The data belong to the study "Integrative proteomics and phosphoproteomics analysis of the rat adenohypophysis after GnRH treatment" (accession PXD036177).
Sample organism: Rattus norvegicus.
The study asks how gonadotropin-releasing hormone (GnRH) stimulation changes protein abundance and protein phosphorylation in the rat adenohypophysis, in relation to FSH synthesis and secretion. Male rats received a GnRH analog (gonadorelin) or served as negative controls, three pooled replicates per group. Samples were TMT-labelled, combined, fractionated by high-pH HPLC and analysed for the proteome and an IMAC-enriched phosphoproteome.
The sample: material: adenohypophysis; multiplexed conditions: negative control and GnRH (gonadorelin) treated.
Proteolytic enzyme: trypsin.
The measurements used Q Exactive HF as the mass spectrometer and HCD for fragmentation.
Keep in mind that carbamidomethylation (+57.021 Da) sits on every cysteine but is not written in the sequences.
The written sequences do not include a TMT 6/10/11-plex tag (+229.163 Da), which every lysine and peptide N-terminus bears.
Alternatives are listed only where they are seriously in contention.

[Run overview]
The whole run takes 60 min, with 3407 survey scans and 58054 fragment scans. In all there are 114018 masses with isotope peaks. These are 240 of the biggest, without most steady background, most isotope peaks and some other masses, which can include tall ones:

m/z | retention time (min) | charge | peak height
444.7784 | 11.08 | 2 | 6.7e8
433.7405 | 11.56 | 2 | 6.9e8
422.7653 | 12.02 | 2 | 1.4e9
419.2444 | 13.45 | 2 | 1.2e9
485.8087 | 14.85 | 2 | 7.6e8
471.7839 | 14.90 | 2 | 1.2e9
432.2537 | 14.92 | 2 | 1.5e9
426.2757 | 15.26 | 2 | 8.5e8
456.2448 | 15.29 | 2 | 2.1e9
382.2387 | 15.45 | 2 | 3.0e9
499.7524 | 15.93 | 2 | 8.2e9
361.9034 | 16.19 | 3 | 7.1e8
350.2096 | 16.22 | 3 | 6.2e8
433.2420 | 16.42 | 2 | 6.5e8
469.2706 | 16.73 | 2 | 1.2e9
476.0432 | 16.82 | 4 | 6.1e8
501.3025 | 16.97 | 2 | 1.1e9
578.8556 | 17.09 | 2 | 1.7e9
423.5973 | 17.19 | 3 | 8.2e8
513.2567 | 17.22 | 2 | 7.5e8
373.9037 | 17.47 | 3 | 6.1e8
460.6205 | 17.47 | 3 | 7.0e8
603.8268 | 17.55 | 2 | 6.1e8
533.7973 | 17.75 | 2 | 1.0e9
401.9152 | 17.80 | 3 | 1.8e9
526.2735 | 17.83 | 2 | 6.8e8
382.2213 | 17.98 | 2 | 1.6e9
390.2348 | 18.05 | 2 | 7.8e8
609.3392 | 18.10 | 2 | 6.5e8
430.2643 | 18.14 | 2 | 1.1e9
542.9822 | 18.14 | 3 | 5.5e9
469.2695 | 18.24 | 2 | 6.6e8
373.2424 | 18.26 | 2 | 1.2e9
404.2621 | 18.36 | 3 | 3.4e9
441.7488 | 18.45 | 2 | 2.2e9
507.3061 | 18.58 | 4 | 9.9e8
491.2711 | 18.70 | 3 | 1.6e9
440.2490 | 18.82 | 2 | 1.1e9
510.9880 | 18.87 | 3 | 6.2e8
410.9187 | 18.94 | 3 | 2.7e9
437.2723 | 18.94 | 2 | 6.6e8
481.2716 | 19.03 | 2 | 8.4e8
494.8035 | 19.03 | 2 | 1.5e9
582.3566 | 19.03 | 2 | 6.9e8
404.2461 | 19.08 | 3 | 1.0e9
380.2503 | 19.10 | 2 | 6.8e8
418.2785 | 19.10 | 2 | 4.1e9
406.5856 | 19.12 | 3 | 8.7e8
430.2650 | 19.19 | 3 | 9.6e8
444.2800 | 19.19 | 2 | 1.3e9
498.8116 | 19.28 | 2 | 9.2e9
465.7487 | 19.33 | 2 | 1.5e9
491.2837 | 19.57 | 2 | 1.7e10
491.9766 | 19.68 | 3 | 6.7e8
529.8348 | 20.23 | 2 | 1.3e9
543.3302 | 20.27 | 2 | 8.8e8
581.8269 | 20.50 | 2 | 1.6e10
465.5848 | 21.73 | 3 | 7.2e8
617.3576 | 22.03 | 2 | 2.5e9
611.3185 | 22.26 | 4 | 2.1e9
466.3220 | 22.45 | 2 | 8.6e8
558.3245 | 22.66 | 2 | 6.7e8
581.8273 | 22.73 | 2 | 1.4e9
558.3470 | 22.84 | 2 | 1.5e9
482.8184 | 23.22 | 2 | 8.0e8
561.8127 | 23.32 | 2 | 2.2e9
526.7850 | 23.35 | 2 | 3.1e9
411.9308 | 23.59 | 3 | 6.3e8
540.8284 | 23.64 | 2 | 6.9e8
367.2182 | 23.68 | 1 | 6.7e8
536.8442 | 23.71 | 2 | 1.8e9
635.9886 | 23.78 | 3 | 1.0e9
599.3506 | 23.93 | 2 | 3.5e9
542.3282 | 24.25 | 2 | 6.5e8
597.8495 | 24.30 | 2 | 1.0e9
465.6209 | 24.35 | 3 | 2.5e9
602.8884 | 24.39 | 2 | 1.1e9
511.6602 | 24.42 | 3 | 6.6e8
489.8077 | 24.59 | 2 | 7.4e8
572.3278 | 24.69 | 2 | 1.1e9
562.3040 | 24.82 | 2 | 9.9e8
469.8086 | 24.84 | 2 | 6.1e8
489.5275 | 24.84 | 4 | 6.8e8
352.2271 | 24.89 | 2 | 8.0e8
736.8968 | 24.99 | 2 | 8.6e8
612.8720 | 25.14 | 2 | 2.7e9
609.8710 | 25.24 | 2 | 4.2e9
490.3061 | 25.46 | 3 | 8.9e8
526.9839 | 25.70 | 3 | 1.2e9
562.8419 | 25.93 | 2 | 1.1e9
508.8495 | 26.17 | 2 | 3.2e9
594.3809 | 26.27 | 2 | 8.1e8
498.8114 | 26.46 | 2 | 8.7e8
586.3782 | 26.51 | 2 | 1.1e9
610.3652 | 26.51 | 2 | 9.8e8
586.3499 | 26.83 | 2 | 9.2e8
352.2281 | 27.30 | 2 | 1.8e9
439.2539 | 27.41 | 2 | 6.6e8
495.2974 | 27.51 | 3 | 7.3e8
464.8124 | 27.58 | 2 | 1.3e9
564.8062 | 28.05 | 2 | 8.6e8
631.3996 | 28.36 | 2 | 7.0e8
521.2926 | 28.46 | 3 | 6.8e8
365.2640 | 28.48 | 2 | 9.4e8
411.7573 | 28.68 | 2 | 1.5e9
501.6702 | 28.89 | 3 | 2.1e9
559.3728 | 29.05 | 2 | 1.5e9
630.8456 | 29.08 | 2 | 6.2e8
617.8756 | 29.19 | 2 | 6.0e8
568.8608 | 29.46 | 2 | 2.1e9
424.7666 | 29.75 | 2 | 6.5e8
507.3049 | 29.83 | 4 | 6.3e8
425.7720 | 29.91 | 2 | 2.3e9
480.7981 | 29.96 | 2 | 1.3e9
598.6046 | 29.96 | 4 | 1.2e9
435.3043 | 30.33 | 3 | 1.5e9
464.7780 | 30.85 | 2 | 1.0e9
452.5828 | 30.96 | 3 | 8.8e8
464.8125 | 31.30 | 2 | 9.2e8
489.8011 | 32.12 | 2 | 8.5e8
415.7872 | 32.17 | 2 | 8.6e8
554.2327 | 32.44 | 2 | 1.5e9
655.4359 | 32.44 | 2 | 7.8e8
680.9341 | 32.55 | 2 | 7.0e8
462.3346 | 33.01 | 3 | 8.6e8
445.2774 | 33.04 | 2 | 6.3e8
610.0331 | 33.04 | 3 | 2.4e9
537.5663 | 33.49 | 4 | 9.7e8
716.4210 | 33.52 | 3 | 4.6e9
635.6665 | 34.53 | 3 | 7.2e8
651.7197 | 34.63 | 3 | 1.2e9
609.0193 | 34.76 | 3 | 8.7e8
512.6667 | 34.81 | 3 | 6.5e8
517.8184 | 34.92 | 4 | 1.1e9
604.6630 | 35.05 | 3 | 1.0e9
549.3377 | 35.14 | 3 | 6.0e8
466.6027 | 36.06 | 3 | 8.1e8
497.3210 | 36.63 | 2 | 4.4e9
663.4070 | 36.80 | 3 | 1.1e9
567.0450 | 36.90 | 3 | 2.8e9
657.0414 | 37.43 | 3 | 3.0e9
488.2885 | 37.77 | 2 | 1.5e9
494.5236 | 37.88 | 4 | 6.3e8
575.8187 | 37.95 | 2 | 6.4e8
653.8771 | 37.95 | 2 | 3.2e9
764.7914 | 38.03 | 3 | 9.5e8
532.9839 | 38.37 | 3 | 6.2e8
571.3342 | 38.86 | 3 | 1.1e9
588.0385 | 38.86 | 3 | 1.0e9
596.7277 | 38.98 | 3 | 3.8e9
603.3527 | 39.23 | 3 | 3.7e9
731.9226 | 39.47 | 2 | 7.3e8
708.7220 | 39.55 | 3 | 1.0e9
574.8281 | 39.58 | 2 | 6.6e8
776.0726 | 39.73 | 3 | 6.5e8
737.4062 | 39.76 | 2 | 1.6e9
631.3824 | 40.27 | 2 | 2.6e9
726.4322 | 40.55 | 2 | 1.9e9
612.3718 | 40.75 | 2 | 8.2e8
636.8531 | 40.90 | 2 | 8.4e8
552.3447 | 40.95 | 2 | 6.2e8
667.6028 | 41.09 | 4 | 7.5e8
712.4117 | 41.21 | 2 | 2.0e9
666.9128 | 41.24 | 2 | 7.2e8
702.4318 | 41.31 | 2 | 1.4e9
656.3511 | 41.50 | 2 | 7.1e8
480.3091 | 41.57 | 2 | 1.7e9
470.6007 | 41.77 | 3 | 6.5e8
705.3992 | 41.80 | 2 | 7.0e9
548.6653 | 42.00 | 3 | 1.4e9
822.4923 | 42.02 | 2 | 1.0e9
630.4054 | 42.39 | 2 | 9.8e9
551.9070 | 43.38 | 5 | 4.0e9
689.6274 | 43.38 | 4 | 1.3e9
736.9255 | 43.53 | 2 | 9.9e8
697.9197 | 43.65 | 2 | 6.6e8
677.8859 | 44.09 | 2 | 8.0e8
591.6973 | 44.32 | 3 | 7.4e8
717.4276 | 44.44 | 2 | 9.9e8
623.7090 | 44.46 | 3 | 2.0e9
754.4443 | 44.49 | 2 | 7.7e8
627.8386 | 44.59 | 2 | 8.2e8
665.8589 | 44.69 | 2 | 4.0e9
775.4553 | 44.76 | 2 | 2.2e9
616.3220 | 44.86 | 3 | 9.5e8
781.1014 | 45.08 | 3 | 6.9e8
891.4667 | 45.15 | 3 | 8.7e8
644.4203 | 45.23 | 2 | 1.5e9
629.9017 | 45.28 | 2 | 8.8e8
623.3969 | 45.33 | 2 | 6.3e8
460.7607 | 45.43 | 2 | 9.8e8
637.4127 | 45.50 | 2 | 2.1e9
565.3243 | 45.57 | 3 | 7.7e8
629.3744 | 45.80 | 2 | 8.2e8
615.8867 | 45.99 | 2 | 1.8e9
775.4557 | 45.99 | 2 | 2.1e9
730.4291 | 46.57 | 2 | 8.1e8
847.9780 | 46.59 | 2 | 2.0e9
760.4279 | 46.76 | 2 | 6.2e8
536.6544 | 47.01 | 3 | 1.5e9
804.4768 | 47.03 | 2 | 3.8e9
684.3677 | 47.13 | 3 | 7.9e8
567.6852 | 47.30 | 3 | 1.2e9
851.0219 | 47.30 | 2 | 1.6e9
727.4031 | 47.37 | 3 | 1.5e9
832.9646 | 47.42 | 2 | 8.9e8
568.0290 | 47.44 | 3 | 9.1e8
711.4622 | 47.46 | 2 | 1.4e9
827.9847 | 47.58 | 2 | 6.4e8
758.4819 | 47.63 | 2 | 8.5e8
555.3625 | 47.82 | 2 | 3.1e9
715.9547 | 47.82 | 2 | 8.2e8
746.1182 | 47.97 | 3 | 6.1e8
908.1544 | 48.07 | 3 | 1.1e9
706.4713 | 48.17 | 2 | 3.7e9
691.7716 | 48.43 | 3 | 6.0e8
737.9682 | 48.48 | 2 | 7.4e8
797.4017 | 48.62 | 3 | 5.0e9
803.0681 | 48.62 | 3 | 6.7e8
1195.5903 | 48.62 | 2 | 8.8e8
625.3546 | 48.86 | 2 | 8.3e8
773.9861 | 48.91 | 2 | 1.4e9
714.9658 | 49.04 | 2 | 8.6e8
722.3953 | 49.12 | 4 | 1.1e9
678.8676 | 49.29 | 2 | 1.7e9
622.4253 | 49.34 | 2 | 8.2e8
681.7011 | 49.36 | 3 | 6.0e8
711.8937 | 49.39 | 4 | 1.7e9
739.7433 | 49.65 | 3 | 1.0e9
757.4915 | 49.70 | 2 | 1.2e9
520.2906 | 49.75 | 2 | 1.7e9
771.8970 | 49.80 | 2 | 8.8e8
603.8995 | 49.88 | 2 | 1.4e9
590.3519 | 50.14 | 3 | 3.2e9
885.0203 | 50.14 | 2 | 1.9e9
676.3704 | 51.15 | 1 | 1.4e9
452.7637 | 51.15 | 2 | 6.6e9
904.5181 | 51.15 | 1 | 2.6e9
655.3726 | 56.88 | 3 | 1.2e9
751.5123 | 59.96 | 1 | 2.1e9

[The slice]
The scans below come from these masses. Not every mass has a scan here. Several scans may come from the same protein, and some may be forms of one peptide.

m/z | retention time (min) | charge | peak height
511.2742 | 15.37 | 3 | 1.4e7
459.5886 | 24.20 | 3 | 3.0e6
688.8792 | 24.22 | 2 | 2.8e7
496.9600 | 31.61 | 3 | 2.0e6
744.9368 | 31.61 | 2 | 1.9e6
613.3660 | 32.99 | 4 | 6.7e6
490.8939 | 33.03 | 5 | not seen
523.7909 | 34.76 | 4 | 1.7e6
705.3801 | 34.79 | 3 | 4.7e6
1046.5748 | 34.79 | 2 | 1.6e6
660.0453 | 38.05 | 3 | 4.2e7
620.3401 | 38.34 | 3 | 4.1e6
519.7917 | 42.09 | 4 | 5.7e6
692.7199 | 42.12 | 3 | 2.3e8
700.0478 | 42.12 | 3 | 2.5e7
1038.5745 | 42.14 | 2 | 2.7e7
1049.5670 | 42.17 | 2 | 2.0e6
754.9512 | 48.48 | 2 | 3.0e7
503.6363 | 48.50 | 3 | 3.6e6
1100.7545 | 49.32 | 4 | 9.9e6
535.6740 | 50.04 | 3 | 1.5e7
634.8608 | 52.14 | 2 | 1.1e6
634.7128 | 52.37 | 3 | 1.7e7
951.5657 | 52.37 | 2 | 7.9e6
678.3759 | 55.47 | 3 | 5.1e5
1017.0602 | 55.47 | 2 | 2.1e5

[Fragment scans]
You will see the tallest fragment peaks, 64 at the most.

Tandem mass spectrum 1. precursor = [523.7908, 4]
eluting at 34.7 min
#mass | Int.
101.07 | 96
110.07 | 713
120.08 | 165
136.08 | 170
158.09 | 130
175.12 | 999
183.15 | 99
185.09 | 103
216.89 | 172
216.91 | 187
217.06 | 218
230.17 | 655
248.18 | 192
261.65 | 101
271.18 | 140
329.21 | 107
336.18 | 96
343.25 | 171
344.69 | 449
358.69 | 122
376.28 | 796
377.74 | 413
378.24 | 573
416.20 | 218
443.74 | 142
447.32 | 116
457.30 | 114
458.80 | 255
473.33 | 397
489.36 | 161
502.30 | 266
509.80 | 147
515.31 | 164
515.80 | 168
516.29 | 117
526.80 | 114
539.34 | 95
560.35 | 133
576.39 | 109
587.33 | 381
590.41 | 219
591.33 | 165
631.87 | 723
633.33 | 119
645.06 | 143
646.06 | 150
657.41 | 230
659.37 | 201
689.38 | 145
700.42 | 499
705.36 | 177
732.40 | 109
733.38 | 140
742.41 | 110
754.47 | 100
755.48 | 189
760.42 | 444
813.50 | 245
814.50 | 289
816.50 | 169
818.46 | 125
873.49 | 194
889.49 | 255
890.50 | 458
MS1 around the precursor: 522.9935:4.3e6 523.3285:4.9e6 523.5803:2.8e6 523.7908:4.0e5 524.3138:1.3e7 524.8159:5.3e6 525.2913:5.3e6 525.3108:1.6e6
Identified fragments: y1 at 376.28; intact tag at 230.17; y3 at 590.41; y5 at 816.50; y2 at 489.36; b3 at 633.33; b4 at 732.40; imm. Q at 101.07
Call: M(ox)QQVESSLQPETLK (prob. 0.90)
Source protein: Serine protease inhibitor A3K (Serpina3k, P05545) (or a close relative)

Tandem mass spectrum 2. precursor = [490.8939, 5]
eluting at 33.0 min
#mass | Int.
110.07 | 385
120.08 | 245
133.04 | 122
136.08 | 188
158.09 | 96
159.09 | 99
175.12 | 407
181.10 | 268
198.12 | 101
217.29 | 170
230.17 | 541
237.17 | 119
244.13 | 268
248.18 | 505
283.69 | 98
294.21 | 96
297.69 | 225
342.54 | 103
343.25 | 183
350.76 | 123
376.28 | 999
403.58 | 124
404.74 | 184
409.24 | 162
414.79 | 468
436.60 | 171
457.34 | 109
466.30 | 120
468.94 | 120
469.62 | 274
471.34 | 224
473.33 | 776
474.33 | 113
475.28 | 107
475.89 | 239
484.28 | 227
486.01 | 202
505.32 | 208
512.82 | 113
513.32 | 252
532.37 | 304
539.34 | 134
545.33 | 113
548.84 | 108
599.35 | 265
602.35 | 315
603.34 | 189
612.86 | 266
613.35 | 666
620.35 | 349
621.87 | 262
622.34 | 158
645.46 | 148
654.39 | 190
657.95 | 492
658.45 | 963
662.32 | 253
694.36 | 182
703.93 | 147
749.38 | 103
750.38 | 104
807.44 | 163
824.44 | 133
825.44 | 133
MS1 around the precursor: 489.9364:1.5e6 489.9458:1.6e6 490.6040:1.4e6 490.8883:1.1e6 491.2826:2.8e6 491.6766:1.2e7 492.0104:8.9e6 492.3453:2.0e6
Identified fragments: y1 at 376.28; y2 at 473.33; y9-NH3^2 at 613.35; intact tag at 230.17; b3^2 at 414.79; imm. H at 110.07; b8^3 at 469.62; y9^2 at 621.87; b7^2 at 654.39; b7^3 at 436.60; y5^2 at 409.24; b8^2 at 703.93; b6^3 at 403.58; b2^2 at 350.76; imm. C(cam) at 133.04; y2^2 at 237.17; b10^3 at 545.33; b1^2 at 294.21
Call: KIQDHQVVINCAIPK (prob. 0.90)
Source protein: ENAH, actin regulator (Enah, A0A8I6GMP8)

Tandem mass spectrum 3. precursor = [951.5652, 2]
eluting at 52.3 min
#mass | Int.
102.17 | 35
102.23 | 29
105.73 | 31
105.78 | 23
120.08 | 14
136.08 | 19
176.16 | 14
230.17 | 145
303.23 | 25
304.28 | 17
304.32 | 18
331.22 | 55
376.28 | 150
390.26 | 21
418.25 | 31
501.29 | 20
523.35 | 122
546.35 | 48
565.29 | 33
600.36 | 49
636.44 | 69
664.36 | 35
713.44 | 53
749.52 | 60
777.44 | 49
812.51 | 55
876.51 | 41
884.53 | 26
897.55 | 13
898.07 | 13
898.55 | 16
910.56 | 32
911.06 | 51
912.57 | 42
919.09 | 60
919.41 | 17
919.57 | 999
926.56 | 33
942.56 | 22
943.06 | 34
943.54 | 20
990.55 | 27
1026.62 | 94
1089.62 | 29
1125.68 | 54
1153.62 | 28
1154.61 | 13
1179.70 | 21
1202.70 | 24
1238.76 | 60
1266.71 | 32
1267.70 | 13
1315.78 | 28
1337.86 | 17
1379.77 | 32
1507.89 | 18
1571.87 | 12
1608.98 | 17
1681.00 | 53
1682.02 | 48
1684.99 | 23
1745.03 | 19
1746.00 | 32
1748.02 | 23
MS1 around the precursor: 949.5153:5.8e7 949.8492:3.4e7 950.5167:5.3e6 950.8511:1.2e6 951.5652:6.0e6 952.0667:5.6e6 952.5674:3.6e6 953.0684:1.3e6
Identified fragments: prec-CH4SO^2 at 919.57; y1 at 376.28; intact tag at 230.17; y2 at 523.35; y6 at 1026.62; y3 at 636.44; y4 at 749.52; y8 at 1238.76; b1 at 331.22; b6-CH4SO at 812.51; y7 at 1125.68; b5-CH4SO at 713.44; b4-CH4SO at 600.36; b5 at 777.44; y5 at 912.57; b6 at 876.51; b4 at 664.36; prec-NH3^2 at 943.06; b7-CH4SO at 926.56; b3 at 565.29; b9 at 1266.71; b10 at 1379.77; b2 at 418.25; b8-CH4SO at 1089.62; b10-CH4SO at 1315.78; b8 at 1153.62; b7 at 990.55; a1 at 303.23; b9-CH4SO at 1202.70; prec-H2O^2 at 942.56; a2 at 390.26; b3-CH4SO at 501.29; imm. Y at 136.08; y9 at 1337.86; imm. F at 120.08
Call: TSM(ox)VLVNYLLFK (prob. 0.99)
Source protein: Serine protease inhibitor A3K (Serpina3k, P05545) (or a close relative)

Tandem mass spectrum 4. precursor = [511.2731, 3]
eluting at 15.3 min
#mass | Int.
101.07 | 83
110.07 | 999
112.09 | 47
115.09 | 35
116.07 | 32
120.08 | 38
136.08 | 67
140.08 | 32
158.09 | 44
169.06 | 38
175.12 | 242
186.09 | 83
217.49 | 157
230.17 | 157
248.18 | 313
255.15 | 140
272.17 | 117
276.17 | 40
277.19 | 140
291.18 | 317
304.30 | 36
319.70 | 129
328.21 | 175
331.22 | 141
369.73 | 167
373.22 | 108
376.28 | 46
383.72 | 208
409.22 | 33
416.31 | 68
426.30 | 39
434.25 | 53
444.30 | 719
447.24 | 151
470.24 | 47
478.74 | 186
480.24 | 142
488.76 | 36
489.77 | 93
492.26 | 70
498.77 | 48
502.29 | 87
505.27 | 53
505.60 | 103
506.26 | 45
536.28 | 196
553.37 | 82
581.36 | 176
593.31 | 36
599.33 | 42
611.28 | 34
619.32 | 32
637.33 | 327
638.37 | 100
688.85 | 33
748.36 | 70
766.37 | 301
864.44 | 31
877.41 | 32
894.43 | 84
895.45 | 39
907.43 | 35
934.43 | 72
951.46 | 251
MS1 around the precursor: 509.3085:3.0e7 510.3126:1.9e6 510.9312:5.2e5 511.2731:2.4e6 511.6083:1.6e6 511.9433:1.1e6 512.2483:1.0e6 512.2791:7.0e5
Identified fragments: imm. H at 110.07; b2 at 444.30; y5 at 637.33; b3^2 at 291.18; y6 at 766.37; y8 at 951.46; y1 at 175.12; b5^2 at 383.72; y4 at 536.28; b3 at 581.36; intact tag at 230.17; b1 at 331.22; y2-NH3 at 255.15; b4^2 at 319.70; y2 at 272.17; y3 at 373.22; prec-NH3^3 at 505.60; b7-H2O^2 at 489.77; y7 at 894.43; internal GQ at 186.09; imm. Q at 101.07; a3 at 553.37; y8-NH3 at 934.43; y6-H2O at 748.36; a2 at 416.31; imm. Y at 136.08; prec-H2O^3 at 505.27; b7^2 at 498.77; imm. R-NH3 at 112.09; y1-NH3 at 158.09; b2-H2O at 426.30; y5-H2O at 619.32; y7-NH3 at 877.41
Call: TLHGQETYTPR (prob. 0.99)
Source protein: Protein misato homolog 1 (Msto1, A6J6B0)

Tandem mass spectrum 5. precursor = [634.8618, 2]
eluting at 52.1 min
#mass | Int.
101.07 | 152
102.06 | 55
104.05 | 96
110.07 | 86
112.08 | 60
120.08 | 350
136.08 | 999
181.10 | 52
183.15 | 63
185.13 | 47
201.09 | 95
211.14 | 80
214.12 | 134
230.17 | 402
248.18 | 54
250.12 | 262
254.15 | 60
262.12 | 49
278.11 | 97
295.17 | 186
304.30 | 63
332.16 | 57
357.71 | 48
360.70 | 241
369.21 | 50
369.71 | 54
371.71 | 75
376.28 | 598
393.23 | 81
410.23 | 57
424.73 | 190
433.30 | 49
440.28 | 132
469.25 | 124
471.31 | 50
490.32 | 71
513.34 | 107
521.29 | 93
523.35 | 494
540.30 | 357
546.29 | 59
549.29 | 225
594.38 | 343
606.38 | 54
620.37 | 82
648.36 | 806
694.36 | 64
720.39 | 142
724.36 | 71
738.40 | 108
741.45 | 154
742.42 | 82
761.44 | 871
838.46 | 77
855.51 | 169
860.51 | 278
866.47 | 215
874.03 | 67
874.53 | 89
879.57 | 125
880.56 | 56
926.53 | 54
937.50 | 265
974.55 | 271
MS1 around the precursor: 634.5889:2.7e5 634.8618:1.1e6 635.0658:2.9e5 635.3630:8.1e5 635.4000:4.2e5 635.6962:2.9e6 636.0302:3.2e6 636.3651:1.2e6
Identified fragments: imm. Y at 136.08; b5 at 761.44; b4 at 648.36; intact tag at 230.17; b6 at 860.51; b7 at 974.55; b3 at 549.29; y2 at 295.17; imm. M at 104.05; a3 at 521.29; a4 at 620.37
Call: TSMVLVNYL (prob. 0.60); else TSMVLVNYI (prob. 0.35)
The sequence fits with Ile and with Leu.
Source protein: Serine protease inhibitor A3K (Serpina3k, P05545) (or a close relative)

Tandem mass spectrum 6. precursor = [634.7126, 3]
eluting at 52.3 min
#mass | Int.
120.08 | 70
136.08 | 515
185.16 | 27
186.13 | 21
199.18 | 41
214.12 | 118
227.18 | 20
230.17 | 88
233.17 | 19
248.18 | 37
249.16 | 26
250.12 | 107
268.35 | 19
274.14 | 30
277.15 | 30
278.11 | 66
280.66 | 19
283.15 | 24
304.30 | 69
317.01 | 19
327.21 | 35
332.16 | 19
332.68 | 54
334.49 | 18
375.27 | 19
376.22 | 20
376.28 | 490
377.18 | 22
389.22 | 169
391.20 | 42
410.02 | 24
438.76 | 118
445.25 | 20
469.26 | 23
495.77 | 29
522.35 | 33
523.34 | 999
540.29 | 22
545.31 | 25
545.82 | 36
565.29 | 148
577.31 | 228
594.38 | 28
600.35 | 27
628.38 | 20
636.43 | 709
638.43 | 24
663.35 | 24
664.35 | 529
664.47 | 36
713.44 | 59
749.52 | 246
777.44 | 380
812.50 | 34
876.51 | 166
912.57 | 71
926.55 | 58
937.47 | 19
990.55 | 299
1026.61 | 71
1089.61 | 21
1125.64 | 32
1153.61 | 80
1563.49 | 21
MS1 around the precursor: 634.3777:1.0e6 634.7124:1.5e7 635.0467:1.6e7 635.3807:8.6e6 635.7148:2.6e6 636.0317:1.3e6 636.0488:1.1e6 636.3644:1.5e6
Same neutral mass as scan 3, at another charge and at about the same time. Recurring here: that scan's b7, b8, y1, y2, y3, y4, y5 and y6.
Identified fragments: y2 at 523.34; y3 at 636.43; b4 at 664.35; imm. Y at 136.08; y1 at 376.28; b5 at 777.44; b7 at 990.55; y4 at 749.52; b6 at 876.51; b3 at 565.29; internal VN at 214.12; internal NY-CO at 250.12; intact tag at 230.17; b8 at 1153.61; y6 at 1026.61; y5 at 912.57; imm. F at 120.08; internal NY at 278.11; b5-CH4SO at 713.44; b7-CH4SO at 926.55; internal NYL at 391.20; internal LL-CO at 199.18; internal LVN at 327.21; internal YL at 277.15; b4-CH4SO at 600.35; internal YL-CO at 249.16; internal VNY at 377.18; b8-CH4SO at 1089.61; internal VN-CO at 186.13; internal LL at 227.18
Call: TSM(ox)VLVNYLLFK (prob. 0.99)
Source protein: Serine protease inhibitor A3K (Serpina3k, P05545) (or a close relative)

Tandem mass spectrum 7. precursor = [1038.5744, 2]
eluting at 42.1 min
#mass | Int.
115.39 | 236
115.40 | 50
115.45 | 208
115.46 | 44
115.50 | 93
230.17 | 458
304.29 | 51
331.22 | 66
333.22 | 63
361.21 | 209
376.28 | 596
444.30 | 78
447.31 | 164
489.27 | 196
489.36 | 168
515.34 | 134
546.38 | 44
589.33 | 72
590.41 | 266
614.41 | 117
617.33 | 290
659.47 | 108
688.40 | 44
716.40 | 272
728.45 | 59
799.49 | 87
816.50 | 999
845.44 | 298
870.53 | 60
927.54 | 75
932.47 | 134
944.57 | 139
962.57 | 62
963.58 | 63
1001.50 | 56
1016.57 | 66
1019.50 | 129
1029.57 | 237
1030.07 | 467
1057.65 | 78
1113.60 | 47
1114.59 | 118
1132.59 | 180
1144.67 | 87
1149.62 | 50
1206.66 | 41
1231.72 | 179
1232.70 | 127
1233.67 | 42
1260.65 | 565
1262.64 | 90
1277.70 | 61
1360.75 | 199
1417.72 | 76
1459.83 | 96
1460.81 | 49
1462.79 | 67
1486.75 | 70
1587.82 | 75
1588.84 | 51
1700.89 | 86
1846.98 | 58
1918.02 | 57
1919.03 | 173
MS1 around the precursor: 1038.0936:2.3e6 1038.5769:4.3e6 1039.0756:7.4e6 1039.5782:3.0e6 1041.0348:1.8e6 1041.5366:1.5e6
Relative to scan 1, this peptide measures about 16.00 Da lighter. Recurring here: scan 1's y1, y2, y3 and y5. Moved by the same mass: that scan's b3 to 617.33, b4 to 716.40.
Identified fragments: y5 at 816.50; y1 at 376.28; b9 at 1260.65; prec-NH3^2 at 1030.07; intact tag at 230.17; b5 at 845.44; b3 at 617.33; b4 at 716.40; y3 at 590.41; prec-H2O^2 at 1029.57; b1 at 361.21; y10 at 1360.75; b2 at 489.27; b8 at 1132.59; y9 at 1231.72; y2 at 489.36; y6 at 944.57; b6 at 932.47; b7 at 1019.50; b8-H2O at 1114.59; y11 at 1459.83; y5-NH3 at 799.49; y8 at 1144.67; b13 at 1700.89; y7 at 1057.65; y6-NH3 at 927.54; a3 at 589.33; b11 at 1486.75; a1 at 333.22; b7-H2O at 1001.50
Call: MQQVESSLQPETLK (prob. 0.99)
Source protein: Serine protease inhibitor A3K (Serpina3k, P05545) (or a close relative)

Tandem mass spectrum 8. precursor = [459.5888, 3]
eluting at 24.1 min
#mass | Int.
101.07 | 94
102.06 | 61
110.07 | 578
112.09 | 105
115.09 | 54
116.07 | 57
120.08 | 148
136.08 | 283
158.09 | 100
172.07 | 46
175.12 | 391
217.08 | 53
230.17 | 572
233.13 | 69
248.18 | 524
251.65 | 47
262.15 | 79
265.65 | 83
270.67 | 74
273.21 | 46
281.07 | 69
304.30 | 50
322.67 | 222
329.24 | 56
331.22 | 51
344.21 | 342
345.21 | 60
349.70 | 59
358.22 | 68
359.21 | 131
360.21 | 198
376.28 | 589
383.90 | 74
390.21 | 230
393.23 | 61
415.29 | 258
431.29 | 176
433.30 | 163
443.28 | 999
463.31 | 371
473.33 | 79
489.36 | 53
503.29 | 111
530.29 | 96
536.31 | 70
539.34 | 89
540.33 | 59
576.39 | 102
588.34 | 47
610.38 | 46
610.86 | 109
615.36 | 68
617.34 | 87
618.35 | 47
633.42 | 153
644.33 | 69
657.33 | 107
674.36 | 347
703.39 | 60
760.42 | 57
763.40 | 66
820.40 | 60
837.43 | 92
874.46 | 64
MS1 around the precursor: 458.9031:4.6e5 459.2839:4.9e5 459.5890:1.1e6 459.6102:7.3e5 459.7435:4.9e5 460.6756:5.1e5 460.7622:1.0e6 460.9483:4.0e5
Identified fragments: b2 at 443.28; intact tag at 230.17; y1 at 175.12; y6 at 674.36; b1 at 344.21; imm. Y at 136.08; a2 at 415.29; y3 at 390.21; y4 at 503.29; y6-NH3 at 657.33; imm. R-NH3 at 112.09; y1-NH3 at 158.09; imm. Q at 101.07; y7 at 837.43; y5 at 617.34; y2 at 262.15; b6 at 874.46; y7-NH3 at 820.40; b4 at 703.39; b3 at 540.33; b5 at 760.42
Call: NVPYGNIQSR (prob. 0.99)
Source protein: Polypeptide N-acetylgalactosaminyltransferase (Galnt2, B5DF50)

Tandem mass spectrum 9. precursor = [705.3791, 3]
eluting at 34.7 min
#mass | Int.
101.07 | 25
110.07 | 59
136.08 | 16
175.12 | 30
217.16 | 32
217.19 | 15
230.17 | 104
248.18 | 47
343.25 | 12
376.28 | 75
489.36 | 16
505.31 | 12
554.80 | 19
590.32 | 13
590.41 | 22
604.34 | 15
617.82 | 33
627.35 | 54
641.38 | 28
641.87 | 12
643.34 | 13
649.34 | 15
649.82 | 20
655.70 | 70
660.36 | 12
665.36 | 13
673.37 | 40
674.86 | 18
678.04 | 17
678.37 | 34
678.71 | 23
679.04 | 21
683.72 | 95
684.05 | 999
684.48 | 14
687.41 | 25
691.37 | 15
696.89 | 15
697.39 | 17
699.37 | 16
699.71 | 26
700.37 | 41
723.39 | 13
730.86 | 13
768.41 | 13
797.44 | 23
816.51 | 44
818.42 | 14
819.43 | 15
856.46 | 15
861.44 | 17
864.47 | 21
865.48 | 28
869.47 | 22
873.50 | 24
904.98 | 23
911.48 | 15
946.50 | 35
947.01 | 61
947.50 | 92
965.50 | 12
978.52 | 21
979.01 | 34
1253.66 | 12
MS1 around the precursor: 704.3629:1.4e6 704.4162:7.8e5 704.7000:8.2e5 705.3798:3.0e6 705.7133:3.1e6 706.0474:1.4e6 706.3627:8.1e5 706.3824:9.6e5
Identified fragments: no assignments
Call: no peptide assigned

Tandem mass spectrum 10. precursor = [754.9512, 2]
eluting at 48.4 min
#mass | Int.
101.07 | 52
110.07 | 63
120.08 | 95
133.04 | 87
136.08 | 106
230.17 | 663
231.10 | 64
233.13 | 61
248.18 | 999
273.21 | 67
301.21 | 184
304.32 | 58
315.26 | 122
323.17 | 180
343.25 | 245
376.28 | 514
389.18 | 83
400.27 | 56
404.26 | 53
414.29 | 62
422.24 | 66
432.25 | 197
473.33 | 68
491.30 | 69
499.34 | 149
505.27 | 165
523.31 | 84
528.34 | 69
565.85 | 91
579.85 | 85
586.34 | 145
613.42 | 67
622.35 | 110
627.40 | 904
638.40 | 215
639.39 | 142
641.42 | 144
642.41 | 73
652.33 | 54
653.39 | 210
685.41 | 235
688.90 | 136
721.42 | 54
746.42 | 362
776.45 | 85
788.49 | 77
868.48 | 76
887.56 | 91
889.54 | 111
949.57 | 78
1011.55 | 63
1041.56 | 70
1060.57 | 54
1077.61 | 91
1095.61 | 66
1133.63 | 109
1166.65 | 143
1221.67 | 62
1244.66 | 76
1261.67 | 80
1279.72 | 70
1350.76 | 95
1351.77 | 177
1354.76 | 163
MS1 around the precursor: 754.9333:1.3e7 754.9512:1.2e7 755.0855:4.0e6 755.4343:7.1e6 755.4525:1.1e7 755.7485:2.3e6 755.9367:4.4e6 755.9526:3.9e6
Identified fragments: intact tag at 230.17; y1 at 376.28; b1 at 343.25; b5 at 641.42; y9 at 1166.65; a1 at 315.26; y3 at 622.35; b9 at 1133.63; imm. F at 120.08; y8-H2O at 1077.61; b7 at 887.56; b6 at 788.49; y5 at 868.48; b4 at 528.34; y2 at 491.30; y8 at 1095.61; b2 at 414.29; y4 at 721.42
Call: IAGGLFVMDK (prob. 0.99)
Source protein: Polypeptide N-acetylgalactosaminyltransferase (Galnt2, B5DF50)

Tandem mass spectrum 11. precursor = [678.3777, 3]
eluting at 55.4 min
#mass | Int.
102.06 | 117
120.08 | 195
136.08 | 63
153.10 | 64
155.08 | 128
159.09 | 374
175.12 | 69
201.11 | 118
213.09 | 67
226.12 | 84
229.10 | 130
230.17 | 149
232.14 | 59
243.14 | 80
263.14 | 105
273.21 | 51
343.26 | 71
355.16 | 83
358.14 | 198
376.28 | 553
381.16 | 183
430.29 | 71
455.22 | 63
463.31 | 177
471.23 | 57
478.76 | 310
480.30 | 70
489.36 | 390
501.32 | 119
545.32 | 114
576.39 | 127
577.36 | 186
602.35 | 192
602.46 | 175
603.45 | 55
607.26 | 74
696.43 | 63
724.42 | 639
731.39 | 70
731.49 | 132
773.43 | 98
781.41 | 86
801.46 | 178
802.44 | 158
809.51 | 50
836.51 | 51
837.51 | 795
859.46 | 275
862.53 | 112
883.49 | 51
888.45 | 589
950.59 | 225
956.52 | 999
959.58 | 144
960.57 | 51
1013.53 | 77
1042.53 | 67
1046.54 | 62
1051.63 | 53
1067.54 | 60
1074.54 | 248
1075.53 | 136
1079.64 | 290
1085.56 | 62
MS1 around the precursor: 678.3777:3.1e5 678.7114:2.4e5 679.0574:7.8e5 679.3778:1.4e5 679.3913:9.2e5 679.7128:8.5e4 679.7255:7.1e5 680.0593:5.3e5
Identified fragments: b6 at 888.45; y1 at 376.28; y2 at 489.36; imm. W at 159.09; b7 at 1074.54; internal PME at 358.14; intact tag at 230.17; y6 at 959.58; y4 at 731.49; imm. E at 102.06; b3 at 545.32; y5 at 862.53; b5 at 773.43; b2 at 430.29; y6^2 at 480.30; a7 at 1046.54; internal PMEL at 471.23
Call: SLDLDDWPMELIK (prob. 0.99)
Source protein: ArfGAP with GTPase domain, ankyrin repeat and PH domain 1 (Agap1, A0A8I6AWZ3)
Apparently also in the isolation window: LSFFLLEPGAETGLVGR (3+, m/z 679.06): y1 at 175.12; y2 at 232.14; y5 at 501.32; b3 at 577.36; b4 at 724.42; y8 at 802.44; b5 at 837.51; y9 at 859.46; b6 at 950.59; y10 at 956.52; b7 at 1079.64; y11 at 1085.56

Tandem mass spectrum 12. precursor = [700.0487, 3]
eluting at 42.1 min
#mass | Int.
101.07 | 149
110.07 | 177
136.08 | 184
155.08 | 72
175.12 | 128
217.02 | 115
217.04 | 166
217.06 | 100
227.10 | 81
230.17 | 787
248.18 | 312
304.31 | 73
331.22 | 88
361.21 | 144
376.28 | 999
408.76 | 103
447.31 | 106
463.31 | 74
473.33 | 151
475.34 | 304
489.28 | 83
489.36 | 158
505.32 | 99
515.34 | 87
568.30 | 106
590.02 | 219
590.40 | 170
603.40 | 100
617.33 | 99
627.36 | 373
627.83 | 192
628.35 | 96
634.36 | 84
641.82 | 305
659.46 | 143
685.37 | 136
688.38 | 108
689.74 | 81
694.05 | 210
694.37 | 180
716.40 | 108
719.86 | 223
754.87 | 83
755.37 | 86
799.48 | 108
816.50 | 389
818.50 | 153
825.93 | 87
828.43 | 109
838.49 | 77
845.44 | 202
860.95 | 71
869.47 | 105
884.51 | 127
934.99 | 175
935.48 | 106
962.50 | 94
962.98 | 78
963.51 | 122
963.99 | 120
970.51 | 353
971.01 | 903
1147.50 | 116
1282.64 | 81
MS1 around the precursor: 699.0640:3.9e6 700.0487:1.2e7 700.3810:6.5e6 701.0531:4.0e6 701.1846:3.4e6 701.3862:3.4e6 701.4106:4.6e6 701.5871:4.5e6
Identified fragments: no assignments
Call: none found

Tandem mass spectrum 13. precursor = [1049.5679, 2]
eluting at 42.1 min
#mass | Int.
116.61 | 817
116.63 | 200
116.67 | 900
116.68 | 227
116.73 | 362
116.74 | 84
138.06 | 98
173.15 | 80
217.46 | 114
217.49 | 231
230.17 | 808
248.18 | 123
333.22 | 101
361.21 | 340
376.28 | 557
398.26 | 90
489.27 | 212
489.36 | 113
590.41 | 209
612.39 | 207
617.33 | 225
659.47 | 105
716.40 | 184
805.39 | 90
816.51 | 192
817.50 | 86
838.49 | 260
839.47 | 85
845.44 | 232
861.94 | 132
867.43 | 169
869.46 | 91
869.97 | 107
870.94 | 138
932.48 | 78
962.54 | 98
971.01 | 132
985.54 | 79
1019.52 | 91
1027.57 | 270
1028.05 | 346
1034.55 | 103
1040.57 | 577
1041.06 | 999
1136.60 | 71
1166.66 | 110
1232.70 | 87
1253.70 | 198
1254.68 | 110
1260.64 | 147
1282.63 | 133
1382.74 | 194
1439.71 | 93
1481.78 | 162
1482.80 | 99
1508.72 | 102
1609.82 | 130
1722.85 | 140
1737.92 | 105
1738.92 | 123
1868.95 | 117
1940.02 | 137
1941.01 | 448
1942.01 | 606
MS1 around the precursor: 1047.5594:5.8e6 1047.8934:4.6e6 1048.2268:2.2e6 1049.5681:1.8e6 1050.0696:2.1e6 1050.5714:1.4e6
Relative to scan 7, the neutral mass is about 21.99 Da heavier. Shared peaks include that scan's b3, b4, b5, b6, b9, y1, y2 and y3. Shifted by that mass: scan 7's b11 to 1508.72, b13 to 1722.85, y5 to 838.49, y8 to 1166.66, y9 to 1253.70.
Identified fragments: prec-NH3^2 at 1041.06; intact tag at 230.17; prec-H2O^2 at 1040.57; y1 at 376.28; b1 at 361.21; y5 at 838.49; b5 at 845.44; b3 at 617.33; b2 at 489.27; y3 at 590.41; y9 at 1253.70; y10 at 1382.74; b4 at 716.40; b9 at 1260.64; b13 at 1722.85; y13 iso1 at 1738.92; y2 at 489.36; y8 at 1166.66; y13^2 iso1 at 869.97; y13 at 1737.92; b11 at 1508.72; a1 at 333.22; y13^2 at 869.46; b6 at 932.48
Call: MQQVESSLQPETLK with a sodium ion in place of a proton (+21.982 Da) (unlocalised) (prob. 0.90)
Source protein: Serine protease inhibitor A3K (Serpina3k, P05545) (or a close relative)

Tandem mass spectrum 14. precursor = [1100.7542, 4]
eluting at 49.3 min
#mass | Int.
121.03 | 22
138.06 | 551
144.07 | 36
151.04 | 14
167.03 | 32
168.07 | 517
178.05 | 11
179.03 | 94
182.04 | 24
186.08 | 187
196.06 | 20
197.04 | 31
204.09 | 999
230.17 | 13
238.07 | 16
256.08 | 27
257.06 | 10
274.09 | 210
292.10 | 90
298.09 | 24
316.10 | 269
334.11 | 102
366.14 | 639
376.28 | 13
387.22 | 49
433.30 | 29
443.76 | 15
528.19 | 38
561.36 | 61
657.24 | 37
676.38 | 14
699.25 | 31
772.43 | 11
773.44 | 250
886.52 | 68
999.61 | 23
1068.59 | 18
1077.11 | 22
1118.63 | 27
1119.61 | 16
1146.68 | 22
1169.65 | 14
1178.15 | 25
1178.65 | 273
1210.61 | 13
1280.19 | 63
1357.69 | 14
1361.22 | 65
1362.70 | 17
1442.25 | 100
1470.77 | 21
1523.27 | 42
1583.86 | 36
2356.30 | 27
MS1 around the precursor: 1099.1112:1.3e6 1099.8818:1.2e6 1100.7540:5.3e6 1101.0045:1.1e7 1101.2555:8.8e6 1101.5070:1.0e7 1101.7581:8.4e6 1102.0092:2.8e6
Identified fragments: HexNAc at 204.09; HexHexNAc at 366.14; HexNAc fragment at 138.06; HexNAc-2H2O at 168.07; Y1^2 at 1178.65; y5 at 773.44; NeuAc-H2O at 274.09; HexNAc-H2O at 186.08; Y4^2 at 1442.25; NeuAc at 292.10; y6 at 886.52; Y3^2 at 1361.22; Y2^2 at 1280.19; y3 at 561.36; y5^2 at 387.22; Y5^2 at 1523.27; Hex2HexNAc at 528.19; HexHexNAcNeuAc at 657.24; HexNAc fragment at 144.07; y2 at 433.30; Y1 at 2356.30; y7 at 999.61; y8 at 1146.68; Y0^2 at 1077.11; y6^2 at 443.76; y4 at 676.38; intact tag at 230.17; y1 at 376.28
Call: YTGN(HexNAc5Hex4NeuAc2)ASALFILPDQGK selected as M+1 (prob. 0.90)
Source protein: Serine protease inhibitor A3K (Serpina3k, P05545) (or a close relative)

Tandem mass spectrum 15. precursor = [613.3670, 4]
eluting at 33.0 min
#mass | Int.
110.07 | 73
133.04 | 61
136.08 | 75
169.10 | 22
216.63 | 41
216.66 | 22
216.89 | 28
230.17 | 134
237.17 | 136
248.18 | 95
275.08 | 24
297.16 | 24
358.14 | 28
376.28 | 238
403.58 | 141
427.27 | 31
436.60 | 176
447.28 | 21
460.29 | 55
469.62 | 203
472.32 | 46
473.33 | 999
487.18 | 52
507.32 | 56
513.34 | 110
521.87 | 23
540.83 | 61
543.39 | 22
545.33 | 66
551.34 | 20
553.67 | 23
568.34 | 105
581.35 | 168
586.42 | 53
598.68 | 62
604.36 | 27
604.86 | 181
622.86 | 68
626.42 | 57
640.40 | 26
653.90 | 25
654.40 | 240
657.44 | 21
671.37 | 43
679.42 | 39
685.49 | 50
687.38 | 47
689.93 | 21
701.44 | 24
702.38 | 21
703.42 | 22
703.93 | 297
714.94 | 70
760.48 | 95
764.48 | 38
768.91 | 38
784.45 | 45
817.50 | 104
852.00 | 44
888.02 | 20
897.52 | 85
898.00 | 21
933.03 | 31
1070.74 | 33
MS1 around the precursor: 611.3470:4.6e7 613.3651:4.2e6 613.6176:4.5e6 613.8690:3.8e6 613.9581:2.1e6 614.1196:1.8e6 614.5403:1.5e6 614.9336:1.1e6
Same neutral mass as scan 2, at another charge and at about the same time. Recurring here: scan 2's b7^2, b7^3, b8^2, b8^3, b10^3, y1, y2 and y2^2.
Identified fragments: y2 at 473.33; b8^2 at 703.93; b7^2 at 654.40; y1 at 376.28; b8^3 at 469.62; b6^2 at 604.86; b7^3 at 436.60; b6^3 at 403.58; y2^2 at 237.17; intact tag at 230.17; prec^3 at 817.50; b9^2 at 760.48; imm. H at 110.07; b10^3 at 545.33; b11^3 at 598.68; imm. C(cam) at 133.04; b5^2 at 540.83; b9^3 at 507.32; y3 at 586.42; b12^2 at 933.03; internal NC at 275.08; y4 at 657.44
Call: KIQDHQVVINCAIPK (prob. 0.99)
Source protein: ENAH, actin regulator (Enah, A0A8I6GMP8)

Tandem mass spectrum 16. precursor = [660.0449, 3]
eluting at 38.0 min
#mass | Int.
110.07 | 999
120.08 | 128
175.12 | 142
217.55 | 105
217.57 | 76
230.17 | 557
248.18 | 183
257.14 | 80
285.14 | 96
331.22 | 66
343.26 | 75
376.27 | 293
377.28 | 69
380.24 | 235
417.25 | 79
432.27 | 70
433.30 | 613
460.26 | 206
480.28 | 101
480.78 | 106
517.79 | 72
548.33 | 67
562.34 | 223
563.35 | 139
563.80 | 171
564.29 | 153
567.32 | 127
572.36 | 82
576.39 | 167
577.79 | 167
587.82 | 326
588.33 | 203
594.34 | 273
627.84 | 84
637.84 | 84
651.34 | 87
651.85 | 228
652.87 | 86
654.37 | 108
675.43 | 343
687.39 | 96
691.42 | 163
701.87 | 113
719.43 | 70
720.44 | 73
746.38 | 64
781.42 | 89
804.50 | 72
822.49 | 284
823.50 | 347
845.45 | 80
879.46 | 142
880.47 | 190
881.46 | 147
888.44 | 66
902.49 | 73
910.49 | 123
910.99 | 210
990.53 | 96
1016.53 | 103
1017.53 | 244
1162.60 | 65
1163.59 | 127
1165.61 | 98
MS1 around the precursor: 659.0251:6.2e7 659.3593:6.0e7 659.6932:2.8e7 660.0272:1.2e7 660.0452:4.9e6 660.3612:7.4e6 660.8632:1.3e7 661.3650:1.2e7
Identified fragments: intact tag at 230.17; b6^2 at 587.82; y1 at 376.27; b3^2 at 380.24; y6^2 at 460.26; y3 at 576.39; y4 at 691.42; b8^2 at 701.87; prec-NH3^3 at 654.37; y7-NH3 at 1016.53; y6-NH3 at 902.49; y5 at 804.50
Call: KGDWNDIDSIK (prob. 0.99)
Source protein: Polypeptide N-acetylgalactosaminyltransferase (Galnt2, B5DF50)
Apparently also in the isolation window: ITQFCHHFLEGK (3+, m/z 659.03): y2 at 433.30; y3 at 562.34; b3 at 572.36; y4 at 675.43; b4 at 719.43; y5 at 822.49; b5 at 879.46

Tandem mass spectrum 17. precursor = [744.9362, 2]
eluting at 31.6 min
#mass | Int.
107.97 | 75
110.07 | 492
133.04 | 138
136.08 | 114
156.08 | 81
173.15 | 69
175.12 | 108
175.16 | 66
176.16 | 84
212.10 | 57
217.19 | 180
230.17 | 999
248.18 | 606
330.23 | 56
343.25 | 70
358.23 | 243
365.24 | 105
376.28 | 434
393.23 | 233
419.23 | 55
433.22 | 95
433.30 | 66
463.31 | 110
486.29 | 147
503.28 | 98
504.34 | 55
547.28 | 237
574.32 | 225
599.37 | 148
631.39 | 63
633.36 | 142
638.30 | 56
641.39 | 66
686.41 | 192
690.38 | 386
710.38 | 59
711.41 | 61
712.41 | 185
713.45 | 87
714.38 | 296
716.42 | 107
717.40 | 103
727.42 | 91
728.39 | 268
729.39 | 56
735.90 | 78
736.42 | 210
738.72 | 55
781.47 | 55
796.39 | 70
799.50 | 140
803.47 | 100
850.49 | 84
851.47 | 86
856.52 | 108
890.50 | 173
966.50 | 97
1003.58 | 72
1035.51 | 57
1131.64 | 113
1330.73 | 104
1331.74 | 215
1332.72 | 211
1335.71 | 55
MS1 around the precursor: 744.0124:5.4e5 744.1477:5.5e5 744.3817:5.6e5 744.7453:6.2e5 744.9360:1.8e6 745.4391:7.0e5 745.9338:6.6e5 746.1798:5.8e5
Identified fragments: intact tag at 230.17; y1 at 376.28; y4 at 690.38; b1 at 358.23; prec-NH3^2 at 736.42; b4 at 686.41; y6 at 890.50; b3 at 599.37; b2 at 486.29; y3 at 633.36; b5 at 799.50; imm. C(cam) at 133.04; y8 at 1131.64; b6 at 856.52; y5 at 803.47; y7 at 1003.58; a1 at 330.23; b5-H2O at 781.47
Call: QQLSIGPCK (prob. 0.99)
Source protein: ArfGAP with GTPase domain, ankyrin repeat and PH domain 1 (Agap1, A0A8I6AWZ3)

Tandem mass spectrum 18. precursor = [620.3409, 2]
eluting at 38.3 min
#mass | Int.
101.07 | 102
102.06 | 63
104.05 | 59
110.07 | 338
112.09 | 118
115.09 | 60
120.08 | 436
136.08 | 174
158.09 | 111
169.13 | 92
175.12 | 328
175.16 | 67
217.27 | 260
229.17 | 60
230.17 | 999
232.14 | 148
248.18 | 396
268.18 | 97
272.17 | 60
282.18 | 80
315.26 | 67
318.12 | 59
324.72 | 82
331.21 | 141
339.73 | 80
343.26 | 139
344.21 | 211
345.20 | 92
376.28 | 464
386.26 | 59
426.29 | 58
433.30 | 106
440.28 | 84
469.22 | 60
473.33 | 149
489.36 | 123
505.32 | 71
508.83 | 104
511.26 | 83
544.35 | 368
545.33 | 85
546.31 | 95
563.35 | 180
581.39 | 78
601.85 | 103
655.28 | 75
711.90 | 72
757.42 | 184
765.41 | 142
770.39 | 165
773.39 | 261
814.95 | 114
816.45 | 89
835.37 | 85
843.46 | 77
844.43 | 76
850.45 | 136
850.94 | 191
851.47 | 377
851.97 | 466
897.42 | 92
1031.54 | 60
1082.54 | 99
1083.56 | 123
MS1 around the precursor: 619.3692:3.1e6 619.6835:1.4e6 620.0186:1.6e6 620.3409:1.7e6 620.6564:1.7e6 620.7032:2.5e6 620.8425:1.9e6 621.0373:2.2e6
Identified fragments: no assignments
Call: not identified

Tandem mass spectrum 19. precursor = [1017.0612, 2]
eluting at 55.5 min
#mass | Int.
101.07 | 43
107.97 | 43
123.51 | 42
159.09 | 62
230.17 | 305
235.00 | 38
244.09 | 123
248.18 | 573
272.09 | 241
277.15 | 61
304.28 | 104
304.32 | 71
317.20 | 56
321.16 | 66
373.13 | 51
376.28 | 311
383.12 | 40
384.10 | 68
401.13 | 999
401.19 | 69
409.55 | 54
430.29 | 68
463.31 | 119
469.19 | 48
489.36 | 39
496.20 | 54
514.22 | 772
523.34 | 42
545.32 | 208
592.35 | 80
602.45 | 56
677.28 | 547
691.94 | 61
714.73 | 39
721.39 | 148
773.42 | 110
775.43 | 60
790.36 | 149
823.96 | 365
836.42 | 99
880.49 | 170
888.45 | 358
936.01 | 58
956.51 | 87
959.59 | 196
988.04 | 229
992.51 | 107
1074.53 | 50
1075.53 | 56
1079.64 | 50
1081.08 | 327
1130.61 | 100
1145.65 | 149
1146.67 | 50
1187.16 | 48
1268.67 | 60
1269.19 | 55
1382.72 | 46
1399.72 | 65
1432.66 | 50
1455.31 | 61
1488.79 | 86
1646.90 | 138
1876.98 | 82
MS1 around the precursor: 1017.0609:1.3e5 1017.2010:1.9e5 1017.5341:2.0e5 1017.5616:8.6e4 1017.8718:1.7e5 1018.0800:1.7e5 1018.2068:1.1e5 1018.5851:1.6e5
The same neutral mass as scan 11, in a different charge state and at about the same time. The peaks in common include that scan's b2, b3, b5, b6, b7, y1, y2 and y6.
Identified fragments: b6 at 888.45; y1 at 376.28; intact tag at 230.17; b3 at 545.32; y6 at 959.59; y7 at 1145.65; b5 at 773.42; y10 at 1488.79; b2 at 430.29; imm. W at 159.09; b7 iso1 at 1075.53; y3 at 602.45; b1 at 317.20; b7 at 1074.53; y2 at 489.36
Call: SLDLDDWPMELIK (prob. 0.99)
Source protein: ArfGAP with GTPase domain, ankyrin repeat and PH domain 1 (Agap1, A0A8I6AWZ3)

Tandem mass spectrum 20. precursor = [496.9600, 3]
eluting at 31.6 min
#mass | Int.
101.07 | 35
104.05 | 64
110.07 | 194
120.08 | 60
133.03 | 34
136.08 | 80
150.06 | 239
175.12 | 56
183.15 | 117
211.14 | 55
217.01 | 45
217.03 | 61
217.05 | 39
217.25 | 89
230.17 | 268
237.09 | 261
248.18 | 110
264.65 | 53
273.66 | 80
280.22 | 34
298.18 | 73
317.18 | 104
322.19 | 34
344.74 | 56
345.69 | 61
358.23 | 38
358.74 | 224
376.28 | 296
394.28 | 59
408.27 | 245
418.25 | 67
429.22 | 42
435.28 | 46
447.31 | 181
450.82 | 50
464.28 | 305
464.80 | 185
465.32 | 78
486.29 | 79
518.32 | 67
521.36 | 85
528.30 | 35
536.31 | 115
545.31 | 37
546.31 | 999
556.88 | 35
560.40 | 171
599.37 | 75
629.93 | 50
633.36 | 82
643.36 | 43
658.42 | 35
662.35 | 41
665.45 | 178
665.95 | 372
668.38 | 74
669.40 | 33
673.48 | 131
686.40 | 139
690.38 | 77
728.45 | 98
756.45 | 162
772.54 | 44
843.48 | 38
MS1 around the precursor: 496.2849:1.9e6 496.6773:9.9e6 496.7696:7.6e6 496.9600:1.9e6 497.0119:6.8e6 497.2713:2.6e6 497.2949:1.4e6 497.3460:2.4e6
The same neutral mass as scan 17, at another charge and at about the same time. Recurring here: that scan's b1, b2, b3, b4, y1, y3 and y4.
Identified fragments: y1 at 376.28; intact tag at 230.17; b4 at 686.40; y2 at 536.31; y3^2 at 317.18; y3 at 633.36; b2 at 486.29; y4 at 690.38; b3 at 599.37; y4^2 at 345.69; b1 at 358.23; imm. Q at 101.07
Call: QQLSIGPCK (prob. 0.90)
Source protein: ArfGAP with GTPase domain, ankyrin repeat and PH domain 1 (Agap1, A0A8I6AWZ3)

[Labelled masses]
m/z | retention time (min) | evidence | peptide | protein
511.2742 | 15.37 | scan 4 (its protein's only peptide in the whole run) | TLHGQETYTPR | Msto1 (rests on one peptide)
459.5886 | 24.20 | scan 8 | NVPYGNIQSR | Galnt2
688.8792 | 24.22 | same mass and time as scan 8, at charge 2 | NVPYGNIQSR | Galnt2
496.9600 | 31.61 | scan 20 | QQLSIGPCK | Agap1
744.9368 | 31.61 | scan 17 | QQLSIGPCK | Agap1
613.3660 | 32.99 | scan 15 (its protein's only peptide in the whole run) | KIQDHQVVINCAIPK | Enah (rests on one peptide)
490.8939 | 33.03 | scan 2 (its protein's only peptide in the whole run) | KIQDHQVVINCAIPK | Enah (rests on one peptide)
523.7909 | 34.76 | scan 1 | M(ox)QQVESSLQPETLK | Serpina3k (or a close relative)
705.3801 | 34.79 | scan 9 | not assigned | -
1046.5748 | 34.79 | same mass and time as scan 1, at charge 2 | M(ox)QQVESSLQPETLK | Serpina3k (or a close relative)
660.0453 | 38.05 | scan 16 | KGDWNDIDSIK | Galnt2
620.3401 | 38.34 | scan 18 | not assigned | -
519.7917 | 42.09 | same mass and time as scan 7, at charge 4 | MQQVESSLQPETLK | Serpina3k (or a close relative)
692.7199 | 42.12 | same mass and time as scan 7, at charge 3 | MQQVESSLQPETLK | Serpina3k (or a close relative)
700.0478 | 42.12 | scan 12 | not assigned | -
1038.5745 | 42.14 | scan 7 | MQQVESSLQPETLK | Serpina3k (or a close relative)
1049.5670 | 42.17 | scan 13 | MQQVESSLQPETLK with a sodium ion in place of a proton (+21.982 Da); the site is not settled | Serpina3k (or a close relative)
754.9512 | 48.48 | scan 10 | IAGGLFVMDK | Galnt2
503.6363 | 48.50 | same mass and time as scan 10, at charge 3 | IAGGLFVMDK | Galnt2
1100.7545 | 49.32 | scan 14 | YTGN(HexNAc5Hex4NeuAc2)ASALFILPDQGK selected as M+1 | Serpina3k (or a close relative)
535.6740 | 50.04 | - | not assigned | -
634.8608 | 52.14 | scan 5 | TSMVLVNYL (I or L uncertain) | Serpina3k (or a close relative)
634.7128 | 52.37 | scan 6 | TSM(ox)VLVNYLLFK | Serpina3k (or a close relative)
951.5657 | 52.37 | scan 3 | TSM(ox)VLVNYLLFK | Serpina3k (or a close relative)
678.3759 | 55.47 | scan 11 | SLDLDDWPMELIK | Agap1
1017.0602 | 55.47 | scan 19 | SLDLDDWPMELIK | Agap1

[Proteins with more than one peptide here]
- Scans 1, 3, 5, 6, 7, 13 and 14: 4 peptides of Serine protease inhibitor A3K (Serpina3k, P05545). These scans cover residues 199-210 and 264-293 of its 416 residues. Each could also come from a close relative.
- Scans 8, 10 and 16: 3 peptides of Polypeptide N-acetylgalactosaminyltransferase (Galnt2, B5DF50). These scans cover residues 40-50, 304-313 and 403-412 of its 569 residues.
- Scans 11, 17, 19 and 20: 2 peptides of ArfGAP with GTPase domain, ankyrin repeat and PH domain 1 (Agap1, A0A8I6AWZ3). These scans cover residues 729-737 and 1156-1168 of its 1350 residues.